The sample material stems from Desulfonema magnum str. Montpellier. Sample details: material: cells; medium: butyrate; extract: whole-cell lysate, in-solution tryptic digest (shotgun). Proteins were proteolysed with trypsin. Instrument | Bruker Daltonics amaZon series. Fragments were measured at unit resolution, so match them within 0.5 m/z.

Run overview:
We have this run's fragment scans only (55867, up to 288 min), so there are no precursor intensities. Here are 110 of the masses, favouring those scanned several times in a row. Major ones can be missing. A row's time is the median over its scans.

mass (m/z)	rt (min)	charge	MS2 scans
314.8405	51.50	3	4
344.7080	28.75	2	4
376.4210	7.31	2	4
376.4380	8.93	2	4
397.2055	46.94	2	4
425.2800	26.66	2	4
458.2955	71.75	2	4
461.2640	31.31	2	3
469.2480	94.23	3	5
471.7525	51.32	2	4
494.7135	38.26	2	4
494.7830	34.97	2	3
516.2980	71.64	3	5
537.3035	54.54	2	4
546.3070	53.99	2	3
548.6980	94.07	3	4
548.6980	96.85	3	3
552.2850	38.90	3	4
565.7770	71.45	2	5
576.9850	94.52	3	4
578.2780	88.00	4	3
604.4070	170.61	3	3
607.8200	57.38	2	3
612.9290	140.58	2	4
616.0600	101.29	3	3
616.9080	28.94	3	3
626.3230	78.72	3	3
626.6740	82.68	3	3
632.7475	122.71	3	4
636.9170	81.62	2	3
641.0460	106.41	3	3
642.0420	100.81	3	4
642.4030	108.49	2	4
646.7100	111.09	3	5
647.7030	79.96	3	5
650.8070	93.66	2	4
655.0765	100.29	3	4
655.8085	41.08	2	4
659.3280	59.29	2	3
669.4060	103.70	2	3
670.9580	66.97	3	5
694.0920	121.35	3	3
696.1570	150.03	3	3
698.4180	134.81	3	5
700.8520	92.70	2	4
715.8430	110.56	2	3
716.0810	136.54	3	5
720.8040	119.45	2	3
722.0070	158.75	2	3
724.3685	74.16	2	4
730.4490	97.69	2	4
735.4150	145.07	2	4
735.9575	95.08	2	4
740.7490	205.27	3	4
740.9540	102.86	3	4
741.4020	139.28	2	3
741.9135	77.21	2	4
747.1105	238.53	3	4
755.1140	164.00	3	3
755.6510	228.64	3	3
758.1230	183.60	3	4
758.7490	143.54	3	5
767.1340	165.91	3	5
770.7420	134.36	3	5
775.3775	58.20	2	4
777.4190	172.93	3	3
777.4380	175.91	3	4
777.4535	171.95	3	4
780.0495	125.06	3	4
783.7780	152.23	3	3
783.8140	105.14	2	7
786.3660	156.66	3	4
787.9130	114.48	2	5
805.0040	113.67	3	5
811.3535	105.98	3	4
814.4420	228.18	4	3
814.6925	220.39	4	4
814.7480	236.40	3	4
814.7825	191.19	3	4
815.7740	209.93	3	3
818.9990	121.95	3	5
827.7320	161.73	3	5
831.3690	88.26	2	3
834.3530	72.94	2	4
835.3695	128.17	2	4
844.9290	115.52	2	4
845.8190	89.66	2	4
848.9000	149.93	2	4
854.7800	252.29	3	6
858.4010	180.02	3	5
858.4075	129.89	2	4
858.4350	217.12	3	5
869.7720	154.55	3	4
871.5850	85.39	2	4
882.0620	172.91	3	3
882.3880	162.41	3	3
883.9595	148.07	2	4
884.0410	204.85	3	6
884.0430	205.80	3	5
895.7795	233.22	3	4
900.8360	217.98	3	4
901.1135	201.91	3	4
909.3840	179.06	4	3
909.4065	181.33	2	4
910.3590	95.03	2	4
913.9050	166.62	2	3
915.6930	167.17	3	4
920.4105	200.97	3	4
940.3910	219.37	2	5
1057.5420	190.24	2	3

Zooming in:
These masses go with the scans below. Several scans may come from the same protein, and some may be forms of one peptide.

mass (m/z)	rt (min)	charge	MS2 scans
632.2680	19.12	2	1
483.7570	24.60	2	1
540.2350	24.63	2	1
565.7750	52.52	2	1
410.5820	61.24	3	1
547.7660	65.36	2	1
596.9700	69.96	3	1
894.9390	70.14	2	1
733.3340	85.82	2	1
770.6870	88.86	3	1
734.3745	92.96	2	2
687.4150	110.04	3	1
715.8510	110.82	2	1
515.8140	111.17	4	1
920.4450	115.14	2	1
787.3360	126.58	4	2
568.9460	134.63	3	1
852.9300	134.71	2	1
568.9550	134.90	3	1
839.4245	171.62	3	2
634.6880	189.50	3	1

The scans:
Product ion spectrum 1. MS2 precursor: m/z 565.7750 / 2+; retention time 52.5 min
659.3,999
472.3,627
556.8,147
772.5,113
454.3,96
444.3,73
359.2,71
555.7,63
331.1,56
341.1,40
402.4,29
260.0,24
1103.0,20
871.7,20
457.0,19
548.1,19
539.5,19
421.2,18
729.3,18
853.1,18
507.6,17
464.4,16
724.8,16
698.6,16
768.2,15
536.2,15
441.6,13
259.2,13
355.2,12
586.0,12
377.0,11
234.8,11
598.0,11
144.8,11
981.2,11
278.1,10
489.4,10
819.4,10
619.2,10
Rank 1: SGDVIPC(+57.02)PTGK
How sure: high, 99%
Next best: none found
Protein: DUF1566 (dnm_003270, A0A975BFH1)
Labelled peaks:
659.3,999 y6
472.3,627 b5
556.8,147 precursor-H2O^2+
772.5,113 y7
454.3,96 b5-H2O
444.3,73 a5
359.2,71 b4
555.7,63 n/a
331.1,56 a4
341.1,40 b4-H2O
402.4,29 y4
260.0,24 b3
1103.0,20 n/a
871.7,20 y8
457.0,19 n/a
548.1,19 n/a
539.5,19 n/a
421.2,18 n/a
729.3,18 n/a
853.1,18 n/a
507.6,17 n/a
464.4,16 n/a
724.8,16 n/a
698.6,16 n/a
768.2,15 n/a
536.2,15 n/a
441.6,13 n/a
259.2,13 n/a
355.2,12 n/a
586.0,12 n/a
377.0,11 n/a
234.8,11 n/a
598.0,11 n/a
144.8,11 n/a
981.2,11 n/a
278.1,10 n/a
489.4,10 n/a
819.4,10 n/a
619.2,10 n/a

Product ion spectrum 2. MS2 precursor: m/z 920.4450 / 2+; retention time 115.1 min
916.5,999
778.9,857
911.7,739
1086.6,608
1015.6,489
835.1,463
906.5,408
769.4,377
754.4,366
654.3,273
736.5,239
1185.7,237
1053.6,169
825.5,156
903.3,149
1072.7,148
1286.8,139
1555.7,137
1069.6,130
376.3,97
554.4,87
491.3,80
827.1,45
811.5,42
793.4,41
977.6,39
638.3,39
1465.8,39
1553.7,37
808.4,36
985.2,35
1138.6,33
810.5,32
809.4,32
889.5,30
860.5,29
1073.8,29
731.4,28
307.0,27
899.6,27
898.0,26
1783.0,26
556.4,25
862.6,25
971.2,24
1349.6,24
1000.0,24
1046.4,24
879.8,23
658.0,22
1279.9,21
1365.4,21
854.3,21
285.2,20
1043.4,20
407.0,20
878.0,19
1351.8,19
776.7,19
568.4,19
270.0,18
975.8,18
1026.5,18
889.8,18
Rank 1: GINPGDTVAVFDYDSNR
How sure: high, 99%
Next best: none found
Protein: AMP binding domains-containing protein (dnm_036470, A0A975GNC0)
Labelled peaks:
916.5,999 y7
778.9,857 n/a
911.7,739 precursor-H2O^2+
1086.6,608 y9
1015.6,489 y8
835.1,463 n/a
906.5,408 b10-H2O
769.4,377 y6
754.4,366 b8
654.3,273 y5
736.5,239 b8-H2O
1185.7,237 y10
1053.6,169 b11-H2O
825.5,156 b9
903.3,149 n/a
1072.7,148 n/a
1286.8,139 y11
1555.7,137 y14
1069.6,130 y9-NH3
376.3,97 y3
554.4,87 b6
491.3,80 y4
827.1,45 n/a
811.5,42 n/a
793.4,41 n/a
977.6,39 n/a
638.3,39 b7-NH3
1465.8,39 n/a
1553.7,37 n/a
808.4,36 b9-NH3
985.2,35 n/a
1138.6,33 n/a
810.5,32 n/a
809.4,32 n/a
889.5,30 n/a
860.5,29 n/a
1073.8,29 n/a
731.4,28 n/a
307.0,27 n/a
899.6,27 y7-NH3
898.0,26 n/a
1783.0,26 y16
556.4,25 n/a
862.6,25 n/a
971.2,24 n/a
1349.6,24 b13
1000.0,24 n/a
1046.4,24 n/a
879.8,23 n/a
658.0,22 n/a
1279.9,21 n/a
1365.4,21 n/a
854.3,21 n/a
285.2,20 b3
1043.4,20 n/a
407.0,20 n/a
878.0,19 n/a
1351.8,19 n/a
776.7,19 n/a
568.4,19 n/a
270.0,18 n/a
975.8,18 n/a
1026.5,18 n/a
889.8,18 n/a

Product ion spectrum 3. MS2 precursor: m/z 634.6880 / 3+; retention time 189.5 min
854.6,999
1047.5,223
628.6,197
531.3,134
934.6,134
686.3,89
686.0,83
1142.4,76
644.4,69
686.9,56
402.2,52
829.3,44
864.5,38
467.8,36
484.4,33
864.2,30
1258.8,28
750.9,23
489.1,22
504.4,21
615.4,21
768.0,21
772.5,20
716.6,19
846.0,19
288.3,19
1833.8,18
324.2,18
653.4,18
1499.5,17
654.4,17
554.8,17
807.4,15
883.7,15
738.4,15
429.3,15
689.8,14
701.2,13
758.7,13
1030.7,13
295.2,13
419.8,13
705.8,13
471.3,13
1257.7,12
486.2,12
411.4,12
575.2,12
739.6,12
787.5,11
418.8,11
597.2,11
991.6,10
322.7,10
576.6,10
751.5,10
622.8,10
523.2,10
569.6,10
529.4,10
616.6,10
Rank 1: MILINSDFLPILENIR isolated at M+1
How sure: high, 99%
Next best: none found
Protein: AMP binding domains-containing protein (dnm_036470, A0A975GNC0)
Labelled peaks:
854.6,999 y7
1047.5,223 b9
628.6,197 precursor-H2O^3+
531.3,134 y4
934.6,134 b8
686.3,89 b12^2+
686.0,83 n/a
1142.4,76 n/a
644.4,69 y5
686.9,56 n/a
402.2,52 y3
829.3,44 y14^2+
864.5,38 n/a
467.8,36 b8^2+
484.4,33 y8^2+
864.2,30 b15^2+
1258.8,28 n/a
750.9,23 b13^2+
489.1,22 n/a
504.4,21 n/a
615.4,21 y10^2+
768.0,21 n/a
772.5,20 n/a
716.6,19 n/a
846.0,19 n/a
288.3,19 n/a
1833.8,18 n/a
324.2,18 n/a
653.4,18 n/a
1499.5,17 n/a
654.4,17 n/a
554.8,17 n/a
807.4,15 n/a
883.7,15 n/a
738.4,15 n/a
429.3,15 n/a
689.8,14 n/a
701.2,13 n/a
758.7,13 n/a
1030.7,13 n/a
295.2,13 n/a
419.8,13 n/a
705.8,13 n/a
471.3,13 n/a
1257.7,12 b11
486.2,12 n/a
411.4,12 n/a
575.2,12 n/a
739.6,12 n/a
787.5,11 n/a
418.8,11 n/a
597.2,11 n/a
991.6,10 n/a
322.7,10 n/a
576.6,10 n/a
751.5,10 n/a
622.8,10 n/a
523.2,10 n/a
569.6,10 n/a
529.4,10 n/a
616.6,10 n/a

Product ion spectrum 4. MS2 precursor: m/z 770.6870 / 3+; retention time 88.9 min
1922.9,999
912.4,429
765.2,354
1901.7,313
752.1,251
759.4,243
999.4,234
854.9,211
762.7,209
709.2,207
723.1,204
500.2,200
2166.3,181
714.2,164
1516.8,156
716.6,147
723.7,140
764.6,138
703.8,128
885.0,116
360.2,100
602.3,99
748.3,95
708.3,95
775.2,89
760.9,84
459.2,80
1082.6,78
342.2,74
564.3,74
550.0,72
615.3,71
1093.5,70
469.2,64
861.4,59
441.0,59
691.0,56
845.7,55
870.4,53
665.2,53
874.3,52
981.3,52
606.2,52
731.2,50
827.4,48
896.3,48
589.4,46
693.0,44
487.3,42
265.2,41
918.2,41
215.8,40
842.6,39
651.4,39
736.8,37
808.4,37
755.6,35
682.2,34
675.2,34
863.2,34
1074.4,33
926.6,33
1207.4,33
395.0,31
Rank 1: GSGWVDYMWTKPGEEKPSQK
How sure: high, 99%
Next best: none found
Protein: Double cache domain-containing protein (dnm_090360, A0A975BX67)
Labelled peaks:
1922.9,999 y16
912.4,429 y15^2+
765.2,354 n/a
1901.7,313 n/a
752.1,251 y19^3+
759.4,243 n/a
999.4,234 y9
854.9,211 y14^2+
762.7,209 n/a
709.2,207 n/a
723.1,204 y18^3+
500.2,200 y9^2+
2166.3,181 y18
714.2,164 n/a
1516.8,156 n/a
716.6,147 n/a
723.7,140 n/a
764.6,138 y13-H2O^2+
703.8,128 y17^3+
885.0,116 n/a
360.2,100 a4
602.3,99 b6
748.3,95 b7-NH3
708.3,95 y12^2+
775.2,89 n/a
760.9,84 n/a
459.2,80 y4
1082.6,78 n/a
342.2,74 n/a
564.3,74 y10^2+
550.0,72 n/a
615.3,71 y11^2+
1093.5,70 n/a
469.2,64 b5-H2O
861.4,59 n/a
441.0,59 n/a
691.0,56 n/a
845.7,55 n/a
870.4,53 n/a
665.2,53 n/a
874.3,52 n/a
981.3,52 n/a
606.2,52 n/a
731.2,50 n/a
827.4,48 y7-H2O
896.3,48 b8
589.4,46 n/a
693.0,44 n/a
487.3,42 b5
265.2,41 n/a
918.2,41 n/a
215.8,40 n/a
842.6,39 n/a
651.4,39 n/a
736.8,37 n/a
808.4,37 n/a
755.6,35 n/a
682.2,34 n/a
675.2,34 n/a
863.2,34 n/a
1074.4,33 n/a
926.6,33 b16^2+
1207.4,33 n/a
395.0,31 n/a

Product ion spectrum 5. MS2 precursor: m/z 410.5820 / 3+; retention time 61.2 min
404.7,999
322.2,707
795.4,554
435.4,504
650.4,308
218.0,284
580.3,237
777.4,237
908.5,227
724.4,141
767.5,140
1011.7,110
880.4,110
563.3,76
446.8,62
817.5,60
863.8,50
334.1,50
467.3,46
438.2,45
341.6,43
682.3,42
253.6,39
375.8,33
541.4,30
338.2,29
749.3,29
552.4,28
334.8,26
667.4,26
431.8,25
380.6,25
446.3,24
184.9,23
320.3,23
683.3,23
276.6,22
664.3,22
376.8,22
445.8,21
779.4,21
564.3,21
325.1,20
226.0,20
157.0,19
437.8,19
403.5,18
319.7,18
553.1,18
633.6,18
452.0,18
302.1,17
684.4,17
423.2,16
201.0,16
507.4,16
Rank 1: no confident match

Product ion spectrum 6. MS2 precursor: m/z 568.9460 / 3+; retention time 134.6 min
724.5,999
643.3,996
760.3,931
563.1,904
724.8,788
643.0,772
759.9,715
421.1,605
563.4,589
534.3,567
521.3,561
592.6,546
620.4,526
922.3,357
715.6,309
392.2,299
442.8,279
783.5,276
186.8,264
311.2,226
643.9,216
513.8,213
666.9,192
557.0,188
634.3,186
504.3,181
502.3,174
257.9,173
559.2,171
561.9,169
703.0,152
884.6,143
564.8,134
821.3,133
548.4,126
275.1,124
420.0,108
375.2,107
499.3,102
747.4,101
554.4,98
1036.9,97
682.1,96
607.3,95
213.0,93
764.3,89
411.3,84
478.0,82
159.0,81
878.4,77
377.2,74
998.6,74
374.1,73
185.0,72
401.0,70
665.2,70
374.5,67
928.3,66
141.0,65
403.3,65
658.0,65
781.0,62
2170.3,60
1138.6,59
Rank 1: DAAYVSDVTYVFVQK
How sure: high, 99%
Next best: none found
Protein: Double cache domain-containing protein (dnm_090360, A0A975BX67)
Labelled peaks:
724.5,999 y12^2+
643.3,996 y11^2+
760.3,931 y13^2+
563.1,904 precursor-H2O^3+
724.8,788 n/a
643.0,772 n/a
759.9,715 n/a
421.1,605 b4
563.4,589 n/a
534.3,567 b10-H2O^2+
521.3,561 y4
592.6,546 b11^2+
620.4,526 y5
922.3,357 b9
715.6,309 b13^2+ or y12-H2O^2+
392.2,299 y6^2+
442.8,279 y7^2+
783.5,276 y6
186.8,264 n/a
311.2,226 n/a
643.9,216 n/a
513.8,213 n/a
666.9,192 n/a
557.0,188 n/a
634.3,186 y11-NH3^2+ or y11-H2O^2+
504.3,181 y4-NH3
502.3,174 b5-H2O
257.9,173 b3
559.2,171 n/a
561.9,169 n/a
703.0,152 n/a
884.6,143 y7
564.8,134 n/a
821.3,133 b8
548.4,126 n/a
275.1,124 y2
420.0,108 n/a
375.2,107 n/a
499.3,102 n/a
747.4,101 n/a
554.4,98 n/a
1036.9,97 n/a
682.1,96 n/a
607.3,95 b6
213.0,93 n/a
764.3,89 n/a
411.3,84 b8^2+
478.0,82 n/a
159.0,81 n/a
878.4,77 n/a
377.2,74 n/a
998.6,74 n/a
374.1,73 y3
185.0,72 n/a
401.0,70 n/a
665.2,70 n/a
374.5,67 n/a
928.3,66 n/a
141.0,65 n/a
403.3,65 b4-H2O
658.0,65 n/a
781.0,62 n/a
2170.3,60 n/a
1138.6,59 n/a

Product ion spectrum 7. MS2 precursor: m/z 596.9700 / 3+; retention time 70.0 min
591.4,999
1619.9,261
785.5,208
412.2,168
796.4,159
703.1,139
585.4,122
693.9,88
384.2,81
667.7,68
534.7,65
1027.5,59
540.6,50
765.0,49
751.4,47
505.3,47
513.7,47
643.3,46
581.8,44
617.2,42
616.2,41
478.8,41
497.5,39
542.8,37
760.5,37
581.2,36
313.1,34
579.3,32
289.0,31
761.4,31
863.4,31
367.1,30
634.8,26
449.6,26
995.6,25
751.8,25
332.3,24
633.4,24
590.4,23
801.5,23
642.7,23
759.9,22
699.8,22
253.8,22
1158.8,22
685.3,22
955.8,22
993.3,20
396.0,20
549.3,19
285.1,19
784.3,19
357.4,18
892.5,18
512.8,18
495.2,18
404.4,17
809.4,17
Rank 1: GITIATAHVEYQTDNR
How sure: high, 99%
Next best: none found
Protein: Elongation factor Tu (tuf, A0A975BGK9)
Labelled peaks:
591.4,999 precursor-H2O^3+
1619.9,261 n/a
785.5,208 n/a
412.2,168 n/a
796.4,159 y6
703.1,139 y12^2+
585.4,122 n/a
693.9,88 n/a
384.2,81 n/a
667.7,68 n/a
534.7,65 n/a
1027.5,59 n/a
540.6,50 n/a
765.0,49 n/a
751.4,47 n/a
505.3,47 y4
513.7,47 n/a
643.3,46 n/a
581.8,44 n/a
617.2,42 n/a
616.2,41 y5-NH3
478.8,41 n/a
497.5,39 b10^2+
542.8,37 n/a
760.5,37 n/a
581.2,36 y9^2+
313.1,34 n/a
579.3,32 n/a
289.0,31 y2
761.4,31 n/a
863.4,31 n/a
367.1,30 n/a
634.8,26 n/a
449.6,26 n/a
995.6,25 n/a
751.8,25 n/a
332.3,24 n/a
633.4,24 y5
590.4,23 n/a
801.5,23 n/a
642.7,23 b12^2+
759.9,22 n/a
699.8,22 n/a
253.8,22 n/a
1158.8,22 n/a
685.3,22 n/a
955.8,22 n/a
993.3,20 n/a
396.0,20 n/a
549.3,19 n/a
285.1,19 n/a
784.3,19 n/a
357.4,18 n/a
892.5,18 n/a
512.8,18 n/a
495.2,18 n/a
404.4,17 n/a
809.4,17 n/a

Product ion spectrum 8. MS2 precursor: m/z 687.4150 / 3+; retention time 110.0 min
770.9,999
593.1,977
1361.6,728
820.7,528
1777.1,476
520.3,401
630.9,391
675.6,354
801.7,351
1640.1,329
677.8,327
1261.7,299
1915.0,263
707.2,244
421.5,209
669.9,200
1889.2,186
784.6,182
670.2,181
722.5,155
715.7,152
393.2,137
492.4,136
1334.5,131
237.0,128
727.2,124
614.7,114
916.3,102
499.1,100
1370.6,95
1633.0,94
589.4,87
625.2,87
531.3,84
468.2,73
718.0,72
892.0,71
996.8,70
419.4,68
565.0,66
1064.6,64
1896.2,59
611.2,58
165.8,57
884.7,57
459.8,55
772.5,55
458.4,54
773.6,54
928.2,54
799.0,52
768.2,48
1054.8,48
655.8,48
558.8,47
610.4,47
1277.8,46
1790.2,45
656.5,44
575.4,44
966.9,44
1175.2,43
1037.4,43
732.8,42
Rank 1: GIIHVSDNVEIVGIRPTLK
How sure: high, 99%
Next best: none found
Protein: Elongation factor Tu (tuf, A0A975BGK9)
Labelled peaks:
770.9,999 y14^2+
593.1,977 y16^3+
1361.6,728 n/a
820.7,528 y15^2+
1777.1,476 y16
520.3,401 b5
630.9,391 y17^3+
675.6,354 n/a
801.7,351 b15^2+
1640.1,329 y15
677.8,327 n/a
1261.7,299 n/a
1915.0,263 n/a
707.2,244 n/a
421.5,209 b4
669.9,200 y12^2+
1889.2,186 n/a
784.6,182 y7
670.2,181 n/a
722.5,155 b7
715.7,152 n/a
393.2,137 n/a
492.4,136 a5
1334.5,131 n/a
237.0,128 n/a
727.2,124 n/a
614.7,114 n/a
916.3,102 n/a
499.1,100 y9^2+
1370.6,95 n/a
1633.0,94 n/a
589.4,87 b11^2+ or b6-H2O
625.2,87 n/a
531.3,84 n/a
468.2,73 b9^2+
718.0,72 n/a
892.0,71 b17-H2O^2+
996.8,70 y9
419.4,68 n/a
565.0,66 n/a
1064.6,64 b10
1896.2,59 b18-H2O
611.2,58 n/a
165.8,57 n/a
884.7,57 n/a
459.8,55 n/a
772.5,55 n/a
458.4,54 y4
773.6,54 n/a
928.2,54 n/a
799.0,52 n/a
768.2,48 n/a
1054.8,48 n/a
655.8,48 n/a
558.8,47 n/a
610.4,47 n/a
1277.8,46 n/a
1790.2,45 n/a
656.5,44 n/a
575.4,44 n/a
966.9,44 n/a
1175.2,43 n/a
1037.4,43 n/a
732.8,42 n/a

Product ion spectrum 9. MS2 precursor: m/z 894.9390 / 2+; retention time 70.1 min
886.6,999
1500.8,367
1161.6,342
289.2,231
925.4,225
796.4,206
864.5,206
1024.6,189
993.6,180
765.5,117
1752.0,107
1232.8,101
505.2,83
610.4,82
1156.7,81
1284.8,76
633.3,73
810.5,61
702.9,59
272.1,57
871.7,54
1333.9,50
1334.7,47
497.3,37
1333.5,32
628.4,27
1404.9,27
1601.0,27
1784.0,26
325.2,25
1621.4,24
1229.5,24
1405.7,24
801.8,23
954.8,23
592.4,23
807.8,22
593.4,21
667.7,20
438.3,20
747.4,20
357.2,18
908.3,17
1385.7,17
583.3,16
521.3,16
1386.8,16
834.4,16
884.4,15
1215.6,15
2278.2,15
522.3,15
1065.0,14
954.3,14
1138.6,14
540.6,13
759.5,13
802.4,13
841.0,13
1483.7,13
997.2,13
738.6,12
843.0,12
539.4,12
Same neutral mass as scan 7, in a different charge state and at about the same time. Shared peaks include that scan's b10^2+, y2, y4, y5, y6 and y12^2+.
Rank 1: GITIATAHVEYQTDNR
How sure: high, 99%
Next best: none found
Protein: Elongation factor Tu (tuf, A0A975BGK9)
Labelled peaks:
886.6,999 n/a
1500.8,367 b14
1161.6,342 y9
289.2,231 y2
925.4,225 y7
796.4,206 y6
864.5,206 b9
1024.6,189 y8
993.6,180 b10
765.5,117 b8
1752.0,107 n/a
1232.8,101 y10
505.2,83 y4
610.4,82 b7-H2O
1156.7,81 b11
1284.8,76 b12
633.3,73 y5
810.5,61 n/a
702.9,59 y12^2+
272.1,57 n/a
871.7,54 n/a
1333.9,50 y11
1334.7,47 n/a
497.3,37 b10^2+
1333.5,32 n/a
628.4,27 b7
1404.9,27 y12
1601.0,27 y14-H2O
1784.0,26 n/a
325.2,25 n/a
1621.4,24 n/a
1229.5,24 n/a
1405.7,24 y12 isotope
801.8,23 n/a
954.8,23 n/a
592.4,23 n/a
807.8,22 n/a
593.4,21 n/a
667.7,20 y11^2+
438.3,20 b5-H2O
747.4,20 b8-H2O
357.2,18 n/a
908.3,17 n/a
1385.7,17 b13
583.3,16 n/a
521.3,16 n/a
1386.8,16 n/a
834.4,16 n/a
884.4,15 n/a
1215.6,15 n/a
2278.2,15 n/a
522.3,15 n/a
1065.0,14 n/a
954.3,14 n/a
1138.6,14 b11-H2O
540.6,13 n/a
759.5,13 n/a
802.4,13 n/a
841.0,13 n/a
1483.7,13 n/a
997.2,13 n/a
738.6,12 n/a
843.0,12 n/a
539.4,12 n/a

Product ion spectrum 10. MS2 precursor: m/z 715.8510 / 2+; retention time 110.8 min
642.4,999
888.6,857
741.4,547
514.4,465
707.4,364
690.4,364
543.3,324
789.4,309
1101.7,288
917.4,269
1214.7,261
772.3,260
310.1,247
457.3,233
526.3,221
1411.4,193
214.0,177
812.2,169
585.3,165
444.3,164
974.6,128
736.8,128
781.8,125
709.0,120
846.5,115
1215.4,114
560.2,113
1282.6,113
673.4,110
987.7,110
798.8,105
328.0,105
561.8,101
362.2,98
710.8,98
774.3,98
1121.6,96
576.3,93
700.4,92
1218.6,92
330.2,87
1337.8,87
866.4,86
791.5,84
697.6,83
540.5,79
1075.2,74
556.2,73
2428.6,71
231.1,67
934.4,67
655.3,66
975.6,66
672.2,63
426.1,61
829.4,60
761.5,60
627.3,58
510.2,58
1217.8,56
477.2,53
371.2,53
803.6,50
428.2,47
Rank 1: VNDDVFVGAGFYK
How sure: high, 99%
Next best: none found
Protein: Double cache domain-containing protein (dnm_090360, A0A975BX67)
Labelled peaks:
642.4,999 y6
888.6,857 y8
741.4,547 y7
514.4,465 y4
707.4,364 n/a
690.4,364 b6
543.3,324 b5
789.4,309 b7
1101.7,288 n/a
917.4,269 b9
1214.7,261 n/a
772.3,260 b7-NH3
310.1,247 y2
457.3,233 y3
526.3,221 b5-NH3
1411.4,193 n/a
214.0,177 b2
812.2,169 n/a
585.3,165 y5
444.3,164 b4
974.6,128 b10
736.8,128 n/a
781.8,125 n/a
709.0,120 n/a
846.5,115 b8
1215.4,114 n/a
560.2,113 n/a
1282.6,113 n/a
673.4,110 b6-NH3
987.7,110 y9
798.8,105 n/a
328.0,105 n/a
561.8,101 n/a
362.2,98 n/a
710.8,98 n/a
774.3,98 n/a
1121.6,96 b11
576.3,93 n/a
700.4,92 n/a
1218.6,92 n/a
330.2,87 n/a
1337.8,87 n/a
866.4,86 n/a
791.5,84 n/a
697.6,83 n/a
540.5,79 n/a
1075.2,74 n/a
556.2,73 n/a
2428.6,71 n/a
231.1,67 n/a
934.4,67 n/a
655.3,66 n/a
975.6,66 b10 isotope
672.2,63 b6-H2O
426.1,61 b4-H2O
829.4,60 b8-NH3
761.5,60 a7
627.3,58 n/a
510.2,58 n/a
1217.8,56 y11
477.2,53 n/a
371.2,53 y7^2+
803.6,50 n/a
428.2,47 n/a

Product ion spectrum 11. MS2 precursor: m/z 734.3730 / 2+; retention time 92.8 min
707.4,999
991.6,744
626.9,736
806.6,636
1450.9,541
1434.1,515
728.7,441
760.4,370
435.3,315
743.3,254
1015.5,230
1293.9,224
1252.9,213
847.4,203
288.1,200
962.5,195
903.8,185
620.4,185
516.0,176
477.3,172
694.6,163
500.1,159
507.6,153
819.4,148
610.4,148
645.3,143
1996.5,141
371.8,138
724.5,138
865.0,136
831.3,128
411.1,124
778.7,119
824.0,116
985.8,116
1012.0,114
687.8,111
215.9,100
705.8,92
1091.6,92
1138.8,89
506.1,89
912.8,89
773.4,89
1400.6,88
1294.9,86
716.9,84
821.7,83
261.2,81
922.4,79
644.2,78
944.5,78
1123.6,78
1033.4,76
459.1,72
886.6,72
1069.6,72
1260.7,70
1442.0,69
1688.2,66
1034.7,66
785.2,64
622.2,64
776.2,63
Rank 1: SQNFGQVSNAFIR
How sure: high, 99%
Next best: none found
Protein: TerD domain-containing protein (dnm_090450, A0A975GTG2)
Labelled peaks:
707.4,999 y6
991.6,744 y9
626.9,736 y11^2+
806.6,636 y7
1450.9,541 n/a
1434.1,515 n/a
728.7,441 n/a
760.4,370 n/a
435.3,315 y3
743.3,254 b7-H2O
1015.5,230 b10-H2O
1293.9,224 n/a
1252.9,213 n/a
847.4,203 n/a
288.1,200 y2
962.5,195 b9
903.8,185 n/a
620.4,185 y5
516.0,176 n/a
477.3,172 b4
694.6,163 n/a
500.1,159 n/a
507.6,153 n/a
819.4,148 n/a
610.4,148 n/a
645.3,143 b6-NH3
1996.5,141 n/a
371.8,138 n/a
724.5,138 n/a
865.0,136 n/a
831.3,128 b8-NH3
411.1,124 n/a
778.7,119 n/a
824.0,116 n/a
985.8,116 n/a
1012.0,114 n/a
687.8,111 n/a
215.9,100 n/a
705.8,92 n/a
1091.6,92 n/a
1138.8,89 y10
506.1,89 n/a
912.8,89 n/a
773.4,89 n/a
1400.6,88 n/a
1294.9,86 n/a
716.9,84 n/a
821.7,83 n/a
261.2,81 n/a
922.4,79 n/a
644.2,78 b6-H2O
944.5,78 b9-H2O
1123.6,78 n/a
1033.4,76 b10
459.1,72 n/a
886.6,72 n/a
1069.6,72 n/a
1260.7,70 n/a
1442.0,69 n/a
1688.2,66 n/a
1034.7,66 n/a
785.2,64 n/a
622.2,64 n/a
776.2,63 n/a

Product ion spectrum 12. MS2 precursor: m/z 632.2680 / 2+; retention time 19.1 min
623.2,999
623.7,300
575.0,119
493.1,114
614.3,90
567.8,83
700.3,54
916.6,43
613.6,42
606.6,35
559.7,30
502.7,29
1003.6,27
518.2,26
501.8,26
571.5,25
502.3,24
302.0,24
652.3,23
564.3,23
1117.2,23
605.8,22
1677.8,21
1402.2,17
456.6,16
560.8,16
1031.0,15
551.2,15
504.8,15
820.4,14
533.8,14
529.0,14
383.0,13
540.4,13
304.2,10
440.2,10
Rank 1: EMSTDEMHRK
How sure: fairly high, 90%
Next best: none found
Protein: Large ribosomal subunit protein uL29 (rpmC, A0A975GL41)
Labelled peaks:
623.2,999 precursor-H2O^2+
623.7,300 n/a
575.0,119 n/a
493.1,114 n/a
614.3,90 n/a
567.8,83 y9^2+
700.3,54 y5
916.6,43 y7
613.6,42 n/a
606.6,35 n/a
559.7,30 n/a
502.7,29 y8^2+
1003.6,27 y8
518.2,26 n/a
501.8,26 n/a
571.5,25 y4
502.3,24 n/a
302.0,24 n/a
652.3,23 n/a
564.3,23 b5
1117.2,23 n/a
605.8,22 n/a
1677.8,21 n/a
1402.2,17 n/a
456.6,16 n/a
560.8,16 n/a
1031.0,15 n/a
551.2,15 n/a
504.8,15 n/a
820.4,14 n/a
533.8,14 n/a
529.0,14 n/a
383.0,13 n/a
540.4,13 n/a
304.2,10 n/a
440.2,10 n/a

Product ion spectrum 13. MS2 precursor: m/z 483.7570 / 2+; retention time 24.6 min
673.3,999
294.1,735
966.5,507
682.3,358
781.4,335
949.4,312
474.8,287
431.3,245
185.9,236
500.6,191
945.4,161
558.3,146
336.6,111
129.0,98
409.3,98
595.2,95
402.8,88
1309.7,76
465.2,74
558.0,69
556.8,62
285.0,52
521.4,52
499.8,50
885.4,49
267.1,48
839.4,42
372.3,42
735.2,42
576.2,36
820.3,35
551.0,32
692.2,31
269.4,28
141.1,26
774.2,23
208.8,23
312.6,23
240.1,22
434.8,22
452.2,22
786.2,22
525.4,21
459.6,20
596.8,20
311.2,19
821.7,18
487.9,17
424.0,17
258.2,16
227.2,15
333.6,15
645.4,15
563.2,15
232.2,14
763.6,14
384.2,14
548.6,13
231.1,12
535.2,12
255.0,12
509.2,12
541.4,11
Rank 1: GKVSADDFK
How sure: high, 99%
Next best: none found
Protein: AMP binding domains-containing protein (dnm_036470, A0A975GNC0)
Labelled peaks:
673.3,999 b7
294.1,735 y2
966.5,507 n/a
682.3,358 y6
781.4,335 y7
949.4,312 n/a
474.8,287 precursor-H2O^2+
431.3,245 n/a
185.9,236 n/a
500.6,191 n/a
945.4,161 n/a
558.3,146 b6
336.6,111 n/a
129.0,98 y1-H2O
409.3,98 y3
595.2,95 y5
402.8,88 n/a
1309.7,76 n/a
465.2,74 n/a
558.0,69 n/a
556.8,62 n/a
285.0,52 n/a
521.4,52 n/a
499.8,50 n/a
885.4,49 n/a
267.1,48 b3-H2O
839.4,42 n/a
372.3,42 b4
735.2,42 n/a
576.2,36 n/a
820.3,35 b8
551.0,32 n/a
692.2,31 n/a
269.4,28 n/a
141.1,26 n/a
774.2,23 n/a
208.8,23 n/a
312.6,23 n/a
240.1,22 n/a
434.8,22 n/a
452.2,22 n/a
786.2,22 n/a
525.4,21 n/a
459.6,20 n/a
596.8,20 n/a
311.2,19 n/a
821.7,18 n/a
487.9,17 n/a
424.0,17 n/a
258.2,16 n/a
227.2,15 n/a
333.6,15 n/a
645.4,15 n/a
563.2,15 n/a
232.2,14 n/a
763.6,14 n/a
384.2,14 n/a
548.6,13 n/a
231.1,12 n/a
535.2,12 n/a
255.0,12 n/a
509.2,12 n/a
541.4,11 n/a

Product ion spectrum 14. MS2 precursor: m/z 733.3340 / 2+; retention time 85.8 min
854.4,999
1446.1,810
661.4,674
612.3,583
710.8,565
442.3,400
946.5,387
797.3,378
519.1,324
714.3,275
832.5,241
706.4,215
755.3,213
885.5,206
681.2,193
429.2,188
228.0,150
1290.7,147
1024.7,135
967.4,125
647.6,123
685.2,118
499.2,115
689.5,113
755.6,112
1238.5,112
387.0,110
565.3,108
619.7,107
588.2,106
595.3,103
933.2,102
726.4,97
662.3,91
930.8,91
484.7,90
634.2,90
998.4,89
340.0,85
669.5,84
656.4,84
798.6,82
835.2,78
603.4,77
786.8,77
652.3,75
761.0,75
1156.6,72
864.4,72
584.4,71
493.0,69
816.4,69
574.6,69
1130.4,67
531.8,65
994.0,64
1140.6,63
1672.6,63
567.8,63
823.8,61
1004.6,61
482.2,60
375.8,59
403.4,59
Rank 1: NLDVGIGYDGDGDR
How sure: high, 99%
Next best: none found
Protein: Phosphomannomutase/phosphoglucomutase (algC, A0A975BN21)
Labelled peaks:
854.4,999 y8
1446.1,810 n/a
661.4,674 n/a
612.3,583 b6
710.8,565 n/a
442.3,400 b4
946.5,387 n/a
797.3,378 y7
519.1,324 y5
714.3,275 n/a
832.5,241 b8
706.4,215 n/a
755.3,213 n/a
885.5,206 n/a
681.2,193 n/a
429.2,188 n/a
228.0,150 b2
1290.7,147 n/a
1024.7,135 n/a
967.4,125 y9
647.6,123 n/a
685.2,118 n/a
499.2,115 b5
689.5,113 n/a
755.6,112 n/a
1238.5,112 y12
387.0,110 n/a
565.3,108 n/a
619.7,107 y12^2+
588.2,106 n/a
595.3,103 b6-NH3
933.2,102 n/a
726.4,97 n/a
662.3,91 n/a
930.8,91 n/a
484.7,90 n/a
634.2,90 y6
998.4,89 n/a
340.0,85 n/a
669.5,84 b7
656.4,84 n/a
798.6,82 n/a
835.2,78 n/a
603.4,77 n/a
786.8,77 n/a
652.3,75 b7-NH3
761.0,75 n/a
1156.6,72 n/a
864.4,72 n/a
584.4,71 a6
493.0,69 n/a
816.4,69 n/a
574.6,69 n/a
1130.4,67 n/a
531.8,65 n/a
994.0,64 n/a
1140.6,63 n/a
1672.6,63 n/a
567.8,63 n/a
823.8,61 n/a
1004.6,61 b10
482.2,60 b5-NH3
375.8,59 n/a
403.4,59 n/a

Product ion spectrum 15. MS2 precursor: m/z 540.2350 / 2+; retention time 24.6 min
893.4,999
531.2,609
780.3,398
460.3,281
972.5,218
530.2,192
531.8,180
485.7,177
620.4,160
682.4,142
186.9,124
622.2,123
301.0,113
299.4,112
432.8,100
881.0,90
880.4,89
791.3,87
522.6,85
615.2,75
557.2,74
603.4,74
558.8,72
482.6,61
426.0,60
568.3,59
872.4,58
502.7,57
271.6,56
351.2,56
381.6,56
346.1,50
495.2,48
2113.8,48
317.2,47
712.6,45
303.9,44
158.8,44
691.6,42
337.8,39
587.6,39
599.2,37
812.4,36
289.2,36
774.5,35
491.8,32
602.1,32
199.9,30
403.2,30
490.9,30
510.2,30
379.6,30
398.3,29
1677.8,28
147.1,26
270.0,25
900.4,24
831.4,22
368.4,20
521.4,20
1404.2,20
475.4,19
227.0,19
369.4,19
Rank 1: DALC(+57.02)C(+57.02)GGGGGR
How sure: high, 99%
Next best: none found
Protein: Heterodisulfide reductase, subunit B (bamD, A0A975BSJ4)
Labelled peaks:
893.4,999 y9
531.2,609 precursor-H2O^2+
780.3,398 y8
460.3,281 b4 or y6
972.5,218 n/a
530.2,192 n/a
531.8,180 n/a
485.7,177 n/a
620.4,160 y7 or b5
682.4,142 n/a
186.9,124 b2
622.2,123 n/a
301.0,113 n/a
299.4,112 n/a
432.8,100 n/a
881.0,90 n/a
880.4,89 n/a
791.3,87 b8
522.6,85 n/a
615.2,75 n/a
557.2,74 n/a
603.4,74 n/a
558.8,72 n/a
482.6,61 n/a
426.0,60 n/a
568.3,59 n/a
872.4,58 n/a
502.7,57 n/a
271.6,56 n/a
351.2,56 n/a
381.6,56 n/a
346.1,50 y4
495.2,48 n/a
2113.8,48 n/a
317.2,47 n/a
712.6,45 n/a
303.9,44 n/a
158.8,44 n/a
691.6,42 n/a
337.8,39 n/a
587.6,39 n/a
599.2,37 n/a
812.4,36 n/a
289.2,36 y3
774.5,35 n/a
491.8,32 n/a
602.1,32 n/a
199.9,30 n/a
403.2,30 y5
490.9,30 n/a
510.2,30 n/a
379.6,30 n/a
398.3,29 n/a
1677.8,28 n/a
147.1,26 n/a
270.0,25 n/a
900.4,24 n/a
831.4,22 n/a
368.4,20 n/a
521.4,20 n/a
1404.2,20 n/a
475.4,19 n/a
227.0,19 n/a
369.4,19 n/a

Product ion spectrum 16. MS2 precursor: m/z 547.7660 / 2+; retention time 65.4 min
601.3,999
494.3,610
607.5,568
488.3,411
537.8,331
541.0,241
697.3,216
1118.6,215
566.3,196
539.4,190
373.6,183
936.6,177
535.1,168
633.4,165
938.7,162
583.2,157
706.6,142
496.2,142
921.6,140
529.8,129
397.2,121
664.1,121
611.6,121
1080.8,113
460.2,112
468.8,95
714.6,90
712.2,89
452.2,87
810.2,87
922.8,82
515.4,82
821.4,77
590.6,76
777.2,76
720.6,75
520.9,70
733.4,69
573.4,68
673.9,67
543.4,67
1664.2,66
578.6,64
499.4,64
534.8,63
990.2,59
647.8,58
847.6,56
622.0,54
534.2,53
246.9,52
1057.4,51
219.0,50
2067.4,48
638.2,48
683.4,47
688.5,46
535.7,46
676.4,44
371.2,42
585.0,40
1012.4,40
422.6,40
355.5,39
Rank 1: SADDVIPSYK
How sure: high, 99%
Next best: none found
Protein: Phosphomannomutase/phosphoglucomutase (algC, A0A975BN21)
Labelled peaks:
601.3,999 b6
494.3,610 y4
607.5,568 y5
488.3,411 b5
537.8,331 n/a
541.0,241 n/a
697.3,216 n/a
1118.6,215 n/a
566.3,196 n/a
539.4,190 n/a
373.6,183 n/a
936.6,177 y8
535.1,168 n/a
633.4,165 n/a
938.7,162 n/a
583.2,157 b6-H2O
706.6,142 y6
496.2,142 n/a
921.6,140 n/a
529.8,129 n/a
397.2,121 y3
664.1,121 n/a
611.6,121 n/a
1080.8,113 n/a
460.2,112 n/a
468.8,95 y8^2+
714.6,90 n/a
712.2,89 n/a
452.2,87 n/a
810.2,87 n/a
922.8,82 n/a
515.4,82 n/a
821.4,77 y7
590.6,76 y5-NH3
777.2,76 n/a
720.6,75 n/a
520.9,70 n/a
733.4,69 n/a
573.4,68 a6
673.9,67 n/a
543.4,67 n/a
1664.2,66 n/a
578.6,64 n/a
499.4,64 n/a
534.8,63 n/a
990.2,59 n/a
647.8,58 n/a
847.6,56 n/a
622.0,54 n/a
534.2,53 n/a
246.9,52 n/a
1057.4,51 n/a
219.0,50 n/a
2067.4,48 n/a
638.2,48 n/a
683.4,47 n/a
688.5,46 y6-H2O
535.7,46 n/a
676.4,44 n/a
371.2,42 b4-H2O
585.0,40 n/a
1012.4,40 n/a
422.6,40 n/a
355.5,39 n/a

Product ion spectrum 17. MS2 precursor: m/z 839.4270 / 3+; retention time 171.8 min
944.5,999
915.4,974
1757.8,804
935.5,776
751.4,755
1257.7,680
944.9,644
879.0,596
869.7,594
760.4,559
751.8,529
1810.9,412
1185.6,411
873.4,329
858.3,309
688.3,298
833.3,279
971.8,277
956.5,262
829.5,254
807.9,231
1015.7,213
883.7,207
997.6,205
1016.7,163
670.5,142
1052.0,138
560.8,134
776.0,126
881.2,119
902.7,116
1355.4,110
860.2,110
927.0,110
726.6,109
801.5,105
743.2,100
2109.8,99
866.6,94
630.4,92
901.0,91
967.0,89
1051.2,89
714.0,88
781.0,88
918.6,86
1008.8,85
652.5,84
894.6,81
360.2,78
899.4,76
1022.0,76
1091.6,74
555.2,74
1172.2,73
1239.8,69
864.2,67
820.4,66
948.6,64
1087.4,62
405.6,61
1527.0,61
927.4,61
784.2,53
Rank 1: TTDVTGILTLPEGVEMVMPGDNVK
How sure: fairly high, 90%
Next best: none found
Protein: Elongation factor Tu (tuf, A0A975BGK9)
Labelled peaks:
944.5,999 b18^2+
915.4,974 y17^2+
1757.8,804 n/a
935.5,776 b18-H2O^2+
751.4,755 y14^2+
1257.7,680 n/a
944.9,644 n/a
879.0,596 b17^2+
869.7,594 n/a
760.4,559 y7
751.8,529 n/a
1810.9,412 n/a
1185.6,411 b23^2+
873.4,329 n/a
858.3,309 y16^2+
688.3,298 b7
833.3,279 n/a
971.8,277 y18^2+
956.5,262 n/a
829.5,254 b16^2+
807.9,231 y15^2+
1015.7,213 b10
883.7,207 n/a
997.6,205 b10-H2O
1016.7,163 b10 isotope
670.5,142 b7-H2O
1052.0,138 n/a
560.8,134 n/a
776.0,126 n/a
881.2,119 n/a
902.7,116 b9
1355.4,110 n/a
860.2,110 n/a
927.0,110 n/a
726.6,109 n/a
801.5,105 b8
743.2,100 n/a
2109.8,99 n/a
866.6,94 n/a
630.4,92 n/a
901.0,91 n/a
967.0,89 n/a
1051.2,89 n/a
714.0,88 n/a
781.0,88 n/a
918.6,86 n/a
1008.8,85 n/a
652.5,84 n/a
894.6,81 n/a
360.2,78 y3
899.4,76 n/a
1022.0,76 b20^2+
1091.6,74 n/a
555.2,74 n/a
1172.2,73 n/a
1239.8,69 n/a
864.2,67 n/a
820.4,66 b16-H2O^2+
948.6,64 n/a
1087.4,62 n/a
405.6,61 n/a
1527.0,61 b15
927.4,61 n/a
784.2,53 n/a

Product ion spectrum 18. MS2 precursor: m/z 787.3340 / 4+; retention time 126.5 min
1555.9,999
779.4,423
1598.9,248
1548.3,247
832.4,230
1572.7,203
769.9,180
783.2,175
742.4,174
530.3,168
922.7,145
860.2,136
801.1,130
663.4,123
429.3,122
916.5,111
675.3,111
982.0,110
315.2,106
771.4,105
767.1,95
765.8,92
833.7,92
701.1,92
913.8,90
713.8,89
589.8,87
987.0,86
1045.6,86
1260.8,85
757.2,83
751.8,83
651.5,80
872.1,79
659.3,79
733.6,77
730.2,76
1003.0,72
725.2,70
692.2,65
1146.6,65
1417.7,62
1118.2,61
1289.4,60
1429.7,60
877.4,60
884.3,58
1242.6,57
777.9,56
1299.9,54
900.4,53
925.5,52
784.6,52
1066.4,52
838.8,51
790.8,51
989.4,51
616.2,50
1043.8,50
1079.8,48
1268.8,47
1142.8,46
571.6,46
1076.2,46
Rank 1: ALGC(+57.02)EVHDIFC(+57.02)DMDGTFPNHEADPTVAK
How sure: fairly high, 90%
Next best: none found
Protein: Phosphomannomutase/phosphoglucomutase (algC, A0A975BN21)
Labelled peaks:
1555.9,999 n/a
779.4,423 n/a
1598.9,248 n/a
1548.3,247 b13
832.4,230 b14^2+
1572.7,203 n/a
769.9,180 n/a
783.2,175 n/a
742.4,174 y14^2+
530.3,168 n/a
922.7,145 y17^2+
860.2,136 n/a
801.1,130 n/a
663.4,123 n/a
429.3,122 n/a
916.5,111 n/a
675.3,111 n/a
982.0,110 n/a
315.2,106 n/a
771.4,105 n/a
767.1,95 b7
765.8,92 n/a
833.7,92 n/a
701.1,92 y7
913.8,90 y17-H2O^2+
713.8,89 y13^2+
589.8,87 y11^2+
987.0,86 n/a
1045.6,86 n/a
1260.8,85 n/a
757.2,83 n/a
751.8,83 n/a
651.5,80 b11^2+
872.1,79 n/a
659.3,79 n/a
733.6,77 n/a
730.2,76 n/a
1003.0,72 y18^2+
725.2,70 n/a
692.2,65 n/a
1146.6,65 n/a
1417.7,62 n/a
1118.2,61 n/a
1289.4,60 n/a
1429.7,60 n/a
877.4,60 n/a
884.3,58 n/a
1242.6,57 n/a
777.9,56 n/a
1299.9,54 n/a
900.4,53 n/a
925.5,52 n/a
784.6,52 n/a
1066.4,52 n/a
838.8,51 n/a
790.8,51 y15-H2O^2+
989.4,51 n/a
616.2,50 n/a
1043.8,50 n/a
1079.8,48 n/a
1268.8,47 n/a
1142.8,46 n/a
571.6,46 n/a
1076.2,46 y19^2+

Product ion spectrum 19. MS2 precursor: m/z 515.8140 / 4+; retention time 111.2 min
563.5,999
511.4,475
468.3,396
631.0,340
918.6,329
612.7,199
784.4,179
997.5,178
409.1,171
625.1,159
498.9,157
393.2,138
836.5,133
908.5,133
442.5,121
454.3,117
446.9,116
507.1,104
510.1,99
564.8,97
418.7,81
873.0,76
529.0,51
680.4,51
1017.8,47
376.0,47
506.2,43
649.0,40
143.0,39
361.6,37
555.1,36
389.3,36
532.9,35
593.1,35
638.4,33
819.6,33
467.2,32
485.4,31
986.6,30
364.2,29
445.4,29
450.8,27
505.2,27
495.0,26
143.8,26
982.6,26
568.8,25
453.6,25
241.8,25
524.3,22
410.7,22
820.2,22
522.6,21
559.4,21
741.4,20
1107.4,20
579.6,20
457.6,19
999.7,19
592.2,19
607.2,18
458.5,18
The same neutral mass as scan 8, in a different charge state. Shared peaks include that scan's b9^2+, y7, y9^2+ and y17^3+.
Rank 1: GIIHVSDNVEIVGIRPTLK
How sure: high, 99%
Next best: none found
Protein: Elongation factor Tu (tuf, A0A975BGK9)
Labelled peaks:
563.5,999 y10^2+
511.4,475 precursor-H2O^4+
468.3,396 b9^2+
631.0,340 y17^3+
918.6,329 n/a
612.7,199 y11^2+
784.4,179 y7
997.5,178 n/a
409.1,171 y11^3+
625.1,159 n/a
498.9,157 y9^2+
393.2,138 a4 or y7^2+
836.5,133 b8
908.5,133 n/a
442.5,121 y8^2+
454.3,117 n/a
446.9,116 n/a
507.1,104 n/a
510.1,99 n/a
564.8,97 n/a
418.7,81 b8^2+
873.0,76 n/a
529.0,51 n/a
680.4,51 n/a
1017.8,47 n/a
376.0,47 n/a
506.2,43 n/a
649.0,40 n/a
143.0,39 n/a
361.6,37 n/a
555.1,36 n/a
389.3,36 n/a
532.9,35 b10^2+
593.1,35 n/a
638.4,33 n/a
819.6,33 n/a
467.2,32 n/a
485.4,31 n/a
986.6,30 n/a
364.2,29 y6^2+
445.4,29 n/a
450.8,27 n/a
505.2,27 n/a
495.0,26 n/a
143.8,26 n/a
982.6,26 n/a
568.8,25 n/a
453.6,25 n/a
241.8,25 n/a
524.3,22 n/a
410.7,22 n/a
820.2,22 n/a
522.6,21 n/a
559.4,21 n/a
741.4,20 n/a
1107.4,20 n/a
579.6,20 n/a
457.6,19 n/a
999.7,19 n/a
592.2,19 n/a
607.2,18 n/a
458.5,18 n/a

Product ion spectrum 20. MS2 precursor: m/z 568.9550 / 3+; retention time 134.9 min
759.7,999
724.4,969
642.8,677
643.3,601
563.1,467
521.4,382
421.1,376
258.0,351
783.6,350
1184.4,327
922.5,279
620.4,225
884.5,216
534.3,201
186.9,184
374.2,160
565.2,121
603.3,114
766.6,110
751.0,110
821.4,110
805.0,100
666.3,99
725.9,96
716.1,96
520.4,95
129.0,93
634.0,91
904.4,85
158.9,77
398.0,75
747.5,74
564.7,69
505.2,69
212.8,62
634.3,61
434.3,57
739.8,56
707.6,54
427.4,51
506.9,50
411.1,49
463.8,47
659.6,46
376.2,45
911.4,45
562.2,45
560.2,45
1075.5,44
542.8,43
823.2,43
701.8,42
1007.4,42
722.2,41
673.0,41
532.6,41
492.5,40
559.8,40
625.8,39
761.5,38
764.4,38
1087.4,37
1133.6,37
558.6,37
The same precursor as scan 6 and at about the same time. The peaks in common include that scan's b9, y3, y4, y5, y6, y7, y11^2+ and y12^2+.
Rank 1: DAAYVSDVTYVFVQK
How sure: high, 99%
Next best: none found
Protein: Double cache domain-containing protein (dnm_090360, A0A975BX67)
Labelled peaks:
759.7,999 y13^2+
724.4,969 y12^2+
642.8,677 y11^2+
643.3,601 n/a
563.1,467 precursor-H2O^3+
521.4,382 y4
421.1,376 b4
258.0,351 b3
783.6,350 y6
1184.4,327 b11
922.5,279 b9
620.4,225 y5
884.5,216 y7
534.3,201 b10-H2O^2+
186.9,184 b2
374.2,160 y3
565.2,121 n/a
603.3,114 y5-NH3
766.6,110 y6-NH3
751.0,110 y13-H2O^2+
821.4,110 b8
805.0,100 n/a
666.3,99 b12^2+
725.9,96 n/a
716.1,96 b13^2+
520.4,95 b5
129.0,93 y1-H2O
634.0,91 y11-H2O^2+
904.4,85 b9-H2O
158.9,77 n/a
398.0,75 n/a
747.5,74 n/a
564.7,69 n/a
505.2,69 n/a
212.8,62 n/a
634.3,61 n/a
434.3,57 n/a
739.8,56 n/a
707.6,54 n/a
427.4,51 n/a
506.9,50 n/a
411.1,49 b8^2+
463.8,47 n/a
659.6,46 n/a
376.2,45 n/a
911.4,45 n/a
562.2,45 n/a
560.2,45 n/a
1075.5,44 n/a
542.8,43 n/a
823.2,43 n/a
701.8,42 n/a
1007.4,42 n/a
722.2,41 b7
673.0,41 n/a
532.6,41 n/a
492.5,40 y8^2+
559.8,40 n/a
625.8,39 n/a
761.5,38 n/a
764.4,38 n/a
1087.4,37 n/a
1133.6,37 n/a
558.6,37 n/a

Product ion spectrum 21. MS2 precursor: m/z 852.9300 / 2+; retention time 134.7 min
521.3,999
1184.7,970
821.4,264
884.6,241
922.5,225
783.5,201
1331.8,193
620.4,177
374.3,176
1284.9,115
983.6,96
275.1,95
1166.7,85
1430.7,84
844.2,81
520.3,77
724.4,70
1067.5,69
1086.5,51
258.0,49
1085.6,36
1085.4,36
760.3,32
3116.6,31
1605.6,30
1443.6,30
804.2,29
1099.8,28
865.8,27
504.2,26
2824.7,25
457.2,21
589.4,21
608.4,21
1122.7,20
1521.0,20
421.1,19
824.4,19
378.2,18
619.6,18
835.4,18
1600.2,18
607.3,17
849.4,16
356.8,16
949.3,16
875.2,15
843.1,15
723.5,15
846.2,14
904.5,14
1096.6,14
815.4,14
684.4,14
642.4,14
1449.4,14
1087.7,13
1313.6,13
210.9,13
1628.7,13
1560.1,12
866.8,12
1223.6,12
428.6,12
The same neutral mass as scan 20, in a different charge state and at about the same time. Shared peaks include scan 20's b9, b11, y3, y4, y5, y6, y7 and y12^2+.
Rank 1: DAAYVSDVTYVFVQK
How sure: high, 99%
Next best: none found
Protein: Double cache domain-containing protein (dnm_090360, A0A975BX67)
Labelled peaks:
521.3,999 y4
1184.7,970 b11
821.4,264 b8
884.6,241 y7
922.5,225 b9
783.5,201 y6
1331.8,193 b12
620.4,177 y5
374.3,176 y3
1284.9,115 y11
983.6,96 y8
275.1,95 y2
1166.7,85 b11-H2O
1430.7,84 b13
844.2,81 precursor-H2O^2+
520.3,77 b5
724.4,70 y12^2+
1067.5,69 b10-H2O
1086.5,51 n/a
258.0,49 n/a
1085.6,36 b10
1085.4,36 n/a
760.3,32 y13^2+
3116.6,31 n/a
1605.6,30 n/a
1443.6,30 n/a
804.2,29 n/a
1099.8,28 n/a
865.8,27 n/a
504.2,26 y4-NH3
2824.7,25 n/a
457.2,21 n/a
589.4,21 b6-H2O
608.4,21 n/a
1122.7,20 n/a
1521.0,20 n/a
421.1,19 n/a
824.4,19 n/a
378.2,18 n/a
619.6,18 n/a
835.4,18 n/a
1600.2,18 n/a
607.3,17 b6
849.4,16 n/a
356.8,16 n/a
949.3,16 n/a
875.2,15 n/a
843.1,15 n/a
723.5,15 n/a
846.2,14 n/a
904.5,14 b9-H2O
1096.6,14 n/a
815.4,14 n/a
684.4,14 n/a
642.4,14 n/a
1449.4,14 n/a
1087.7,13 n/a
1313.6,13 b12-H2O
210.9,13 n/a
1628.7,13 n/a
1560.1,12 n/a
866.8,12 n/a
1223.6,12 n/a
428.6,12 n/a

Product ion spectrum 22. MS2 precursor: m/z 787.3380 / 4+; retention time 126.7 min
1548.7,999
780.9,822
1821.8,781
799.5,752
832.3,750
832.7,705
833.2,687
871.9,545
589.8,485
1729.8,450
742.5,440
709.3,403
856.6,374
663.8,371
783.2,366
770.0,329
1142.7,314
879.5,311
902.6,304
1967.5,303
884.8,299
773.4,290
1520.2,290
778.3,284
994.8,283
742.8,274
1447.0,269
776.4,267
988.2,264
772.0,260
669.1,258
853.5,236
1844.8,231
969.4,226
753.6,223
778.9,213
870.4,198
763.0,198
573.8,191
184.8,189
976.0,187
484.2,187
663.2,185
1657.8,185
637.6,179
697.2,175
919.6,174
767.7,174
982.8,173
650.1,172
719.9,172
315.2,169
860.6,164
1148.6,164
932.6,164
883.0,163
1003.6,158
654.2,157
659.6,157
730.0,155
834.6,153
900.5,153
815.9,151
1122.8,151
Same precursor as scan 18 and at about the same time. Recurring here: scan 18's b13, b14^2+, y11^2+ and y14^2+.
Rank 1: ALGC(+57.02)EVHDIFC(+57.02)DMDGTFPNHEADPTVAK
How sure: high, 99%
Next best: none found
Protein: Phosphomannomutase/phosphoglucomutase (algC, A0A975BN21)
Labelled peaks:
1548.7,999 b13
780.9,822 n/a
1821.8,781 b16
799.5,752 n/a
832.3,750 b14^2+
832.7,705 n/a
833.2,687 n/a
871.9,545 n/a
589.8,485 y11^2+
1729.8,450 y16
742.5,440 y14^2+
709.3,403 b12^2+
856.6,374 y16-H2O^2+
663.8,371 n/a
783.2,366 precursor-H2O^4+
770.0,329 n/a
1142.7,314 b10
879.5,311 n/a
902.6,304 b16-H2O^2+
1967.5,303 n/a
884.8,299 n/a
773.4,290 b20^3+
1520.2,290 n/a
778.3,284 n/a
994.8,283 n/a
742.8,274 n/a
1447.0,269 n/a
776.4,267 n/a
988.2,264 y26^3+
772.0,260 n/a
669.1,258 y18^3+
853.5,236 n/a
1844.8,231 y17
969.4,226 y25^3+
753.6,223 n/a
778.9,213 n/a
870.4,198 n/a
763.0,198 n/a
573.8,191 n/a
184.8,189 n/a
976.0,187 b17-H2O^2+
484.2,187 y9^2+
663.2,185 n/a
1657.8,185 n/a
637.6,179 n/a
697.2,175 n/a
919.6,174 n/a
767.7,174 n/a
982.8,173 n/a
650.1,172 n/a
719.9,172 n/a
315.2,169 n/a
860.6,164 n/a
1148.6,164 n/a
932.6,164 n/a
883.0,163 n/a
1003.6,158 n/a
654.2,157 n/a
659.6,157 n/a
730.0,155 n/a
834.6,153 n/a
900.5,153 n/a
815.9,151 n/a
1122.8,151 n/a

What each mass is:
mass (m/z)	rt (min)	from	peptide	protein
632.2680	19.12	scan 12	EMSTDEMHRK	rpmC
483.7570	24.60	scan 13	GKVSADDFK	AMP binding domains-containing protein (A0A975GNC0)
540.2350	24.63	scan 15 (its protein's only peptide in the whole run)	DALC(+57.02)C(+57.02)GGGGGR	bamD (rests on one peptide)
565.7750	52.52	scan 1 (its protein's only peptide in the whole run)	SGDVIPC(+57.02)PTGK	DUF1566 (A0A975BFH1) (rests on one peptide)
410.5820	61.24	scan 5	unknown	-
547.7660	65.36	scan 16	SADDVIPSYK	algC
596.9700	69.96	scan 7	GITIATAHVEYQTDNR	tuf
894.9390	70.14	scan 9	GITIATAHVEYQTDNR	tuf
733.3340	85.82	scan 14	NLDVGIGYDGDGDR	algC
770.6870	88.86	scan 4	GSGWVDYMWTKPGEEKPSQK	Double cache domain-containing protein (A0A975BX67)
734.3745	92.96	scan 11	SQNFGQVSNAFIR	TerD domain-containing protein (A0A975GTG2)
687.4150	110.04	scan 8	GIIHVSDNVEIVGIRPTLK	tuf
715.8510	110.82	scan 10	VNDDVFVGAGFYK	Double cache domain-containing protein (A0A975BX67)
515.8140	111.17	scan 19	GIIHVSDNVEIVGIRPTLK	tuf
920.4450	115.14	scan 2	GINPGDTVAVFDYDSNR	AMP binding domains-containing protein (A0A975GNC0)
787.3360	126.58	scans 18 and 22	ALGC(+57.02)EVHDIFC(+57.02)DMDGTFPNHEADPTVAK	algC
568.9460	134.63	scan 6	DAAYVSDVTYVFVQK	Double cache domain-containing protein (A0A975BX67)
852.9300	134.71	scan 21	DAAYVSDVTYVFVQK	Double cache domain-containing protein (A0A975BX67)
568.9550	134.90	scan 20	DAAYVSDVTYVFVQK	Double cache domain-containing protein (A0A975BX67)
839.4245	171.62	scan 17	TTDVTGILTLPEGVEMVMPGDNVK	tuf
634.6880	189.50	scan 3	MILINSDFLPILENIR isolated at M+1	AMP binding domains-containing protein (A0A975GNC0)

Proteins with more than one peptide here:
- Scans 2, 3 and 13: 3 peptides of AMP binding domains-containing protein (dnm_036470, A0A975GNC0). These scans cover residues 62-78, 116-131 and 494-502 of its 547 residues.
- Scans 4, 6, 10, 20 and 21: 3 peptides of Double cache domain-containing protein (dnm_090360, A0A975BX67). These scans cover residues 59-73, 115-134 and 141-153 of its 153 residues.
- Scans 7, 8, 9, 17 and 19: 3 peptides of Elongation factor Tu (tuf, A0A975BGK9). These scans cover residues 69-84, 247-265 and 347-370 of its 406 residues.
- Scans 14, 16, 18 and 22: 3 peptides of Phosphomannomutase/phosphoglucomutase (algC, A0A975BN21). These scans cover residues 143-152, 186-213 and 226-239 of its 449 residues.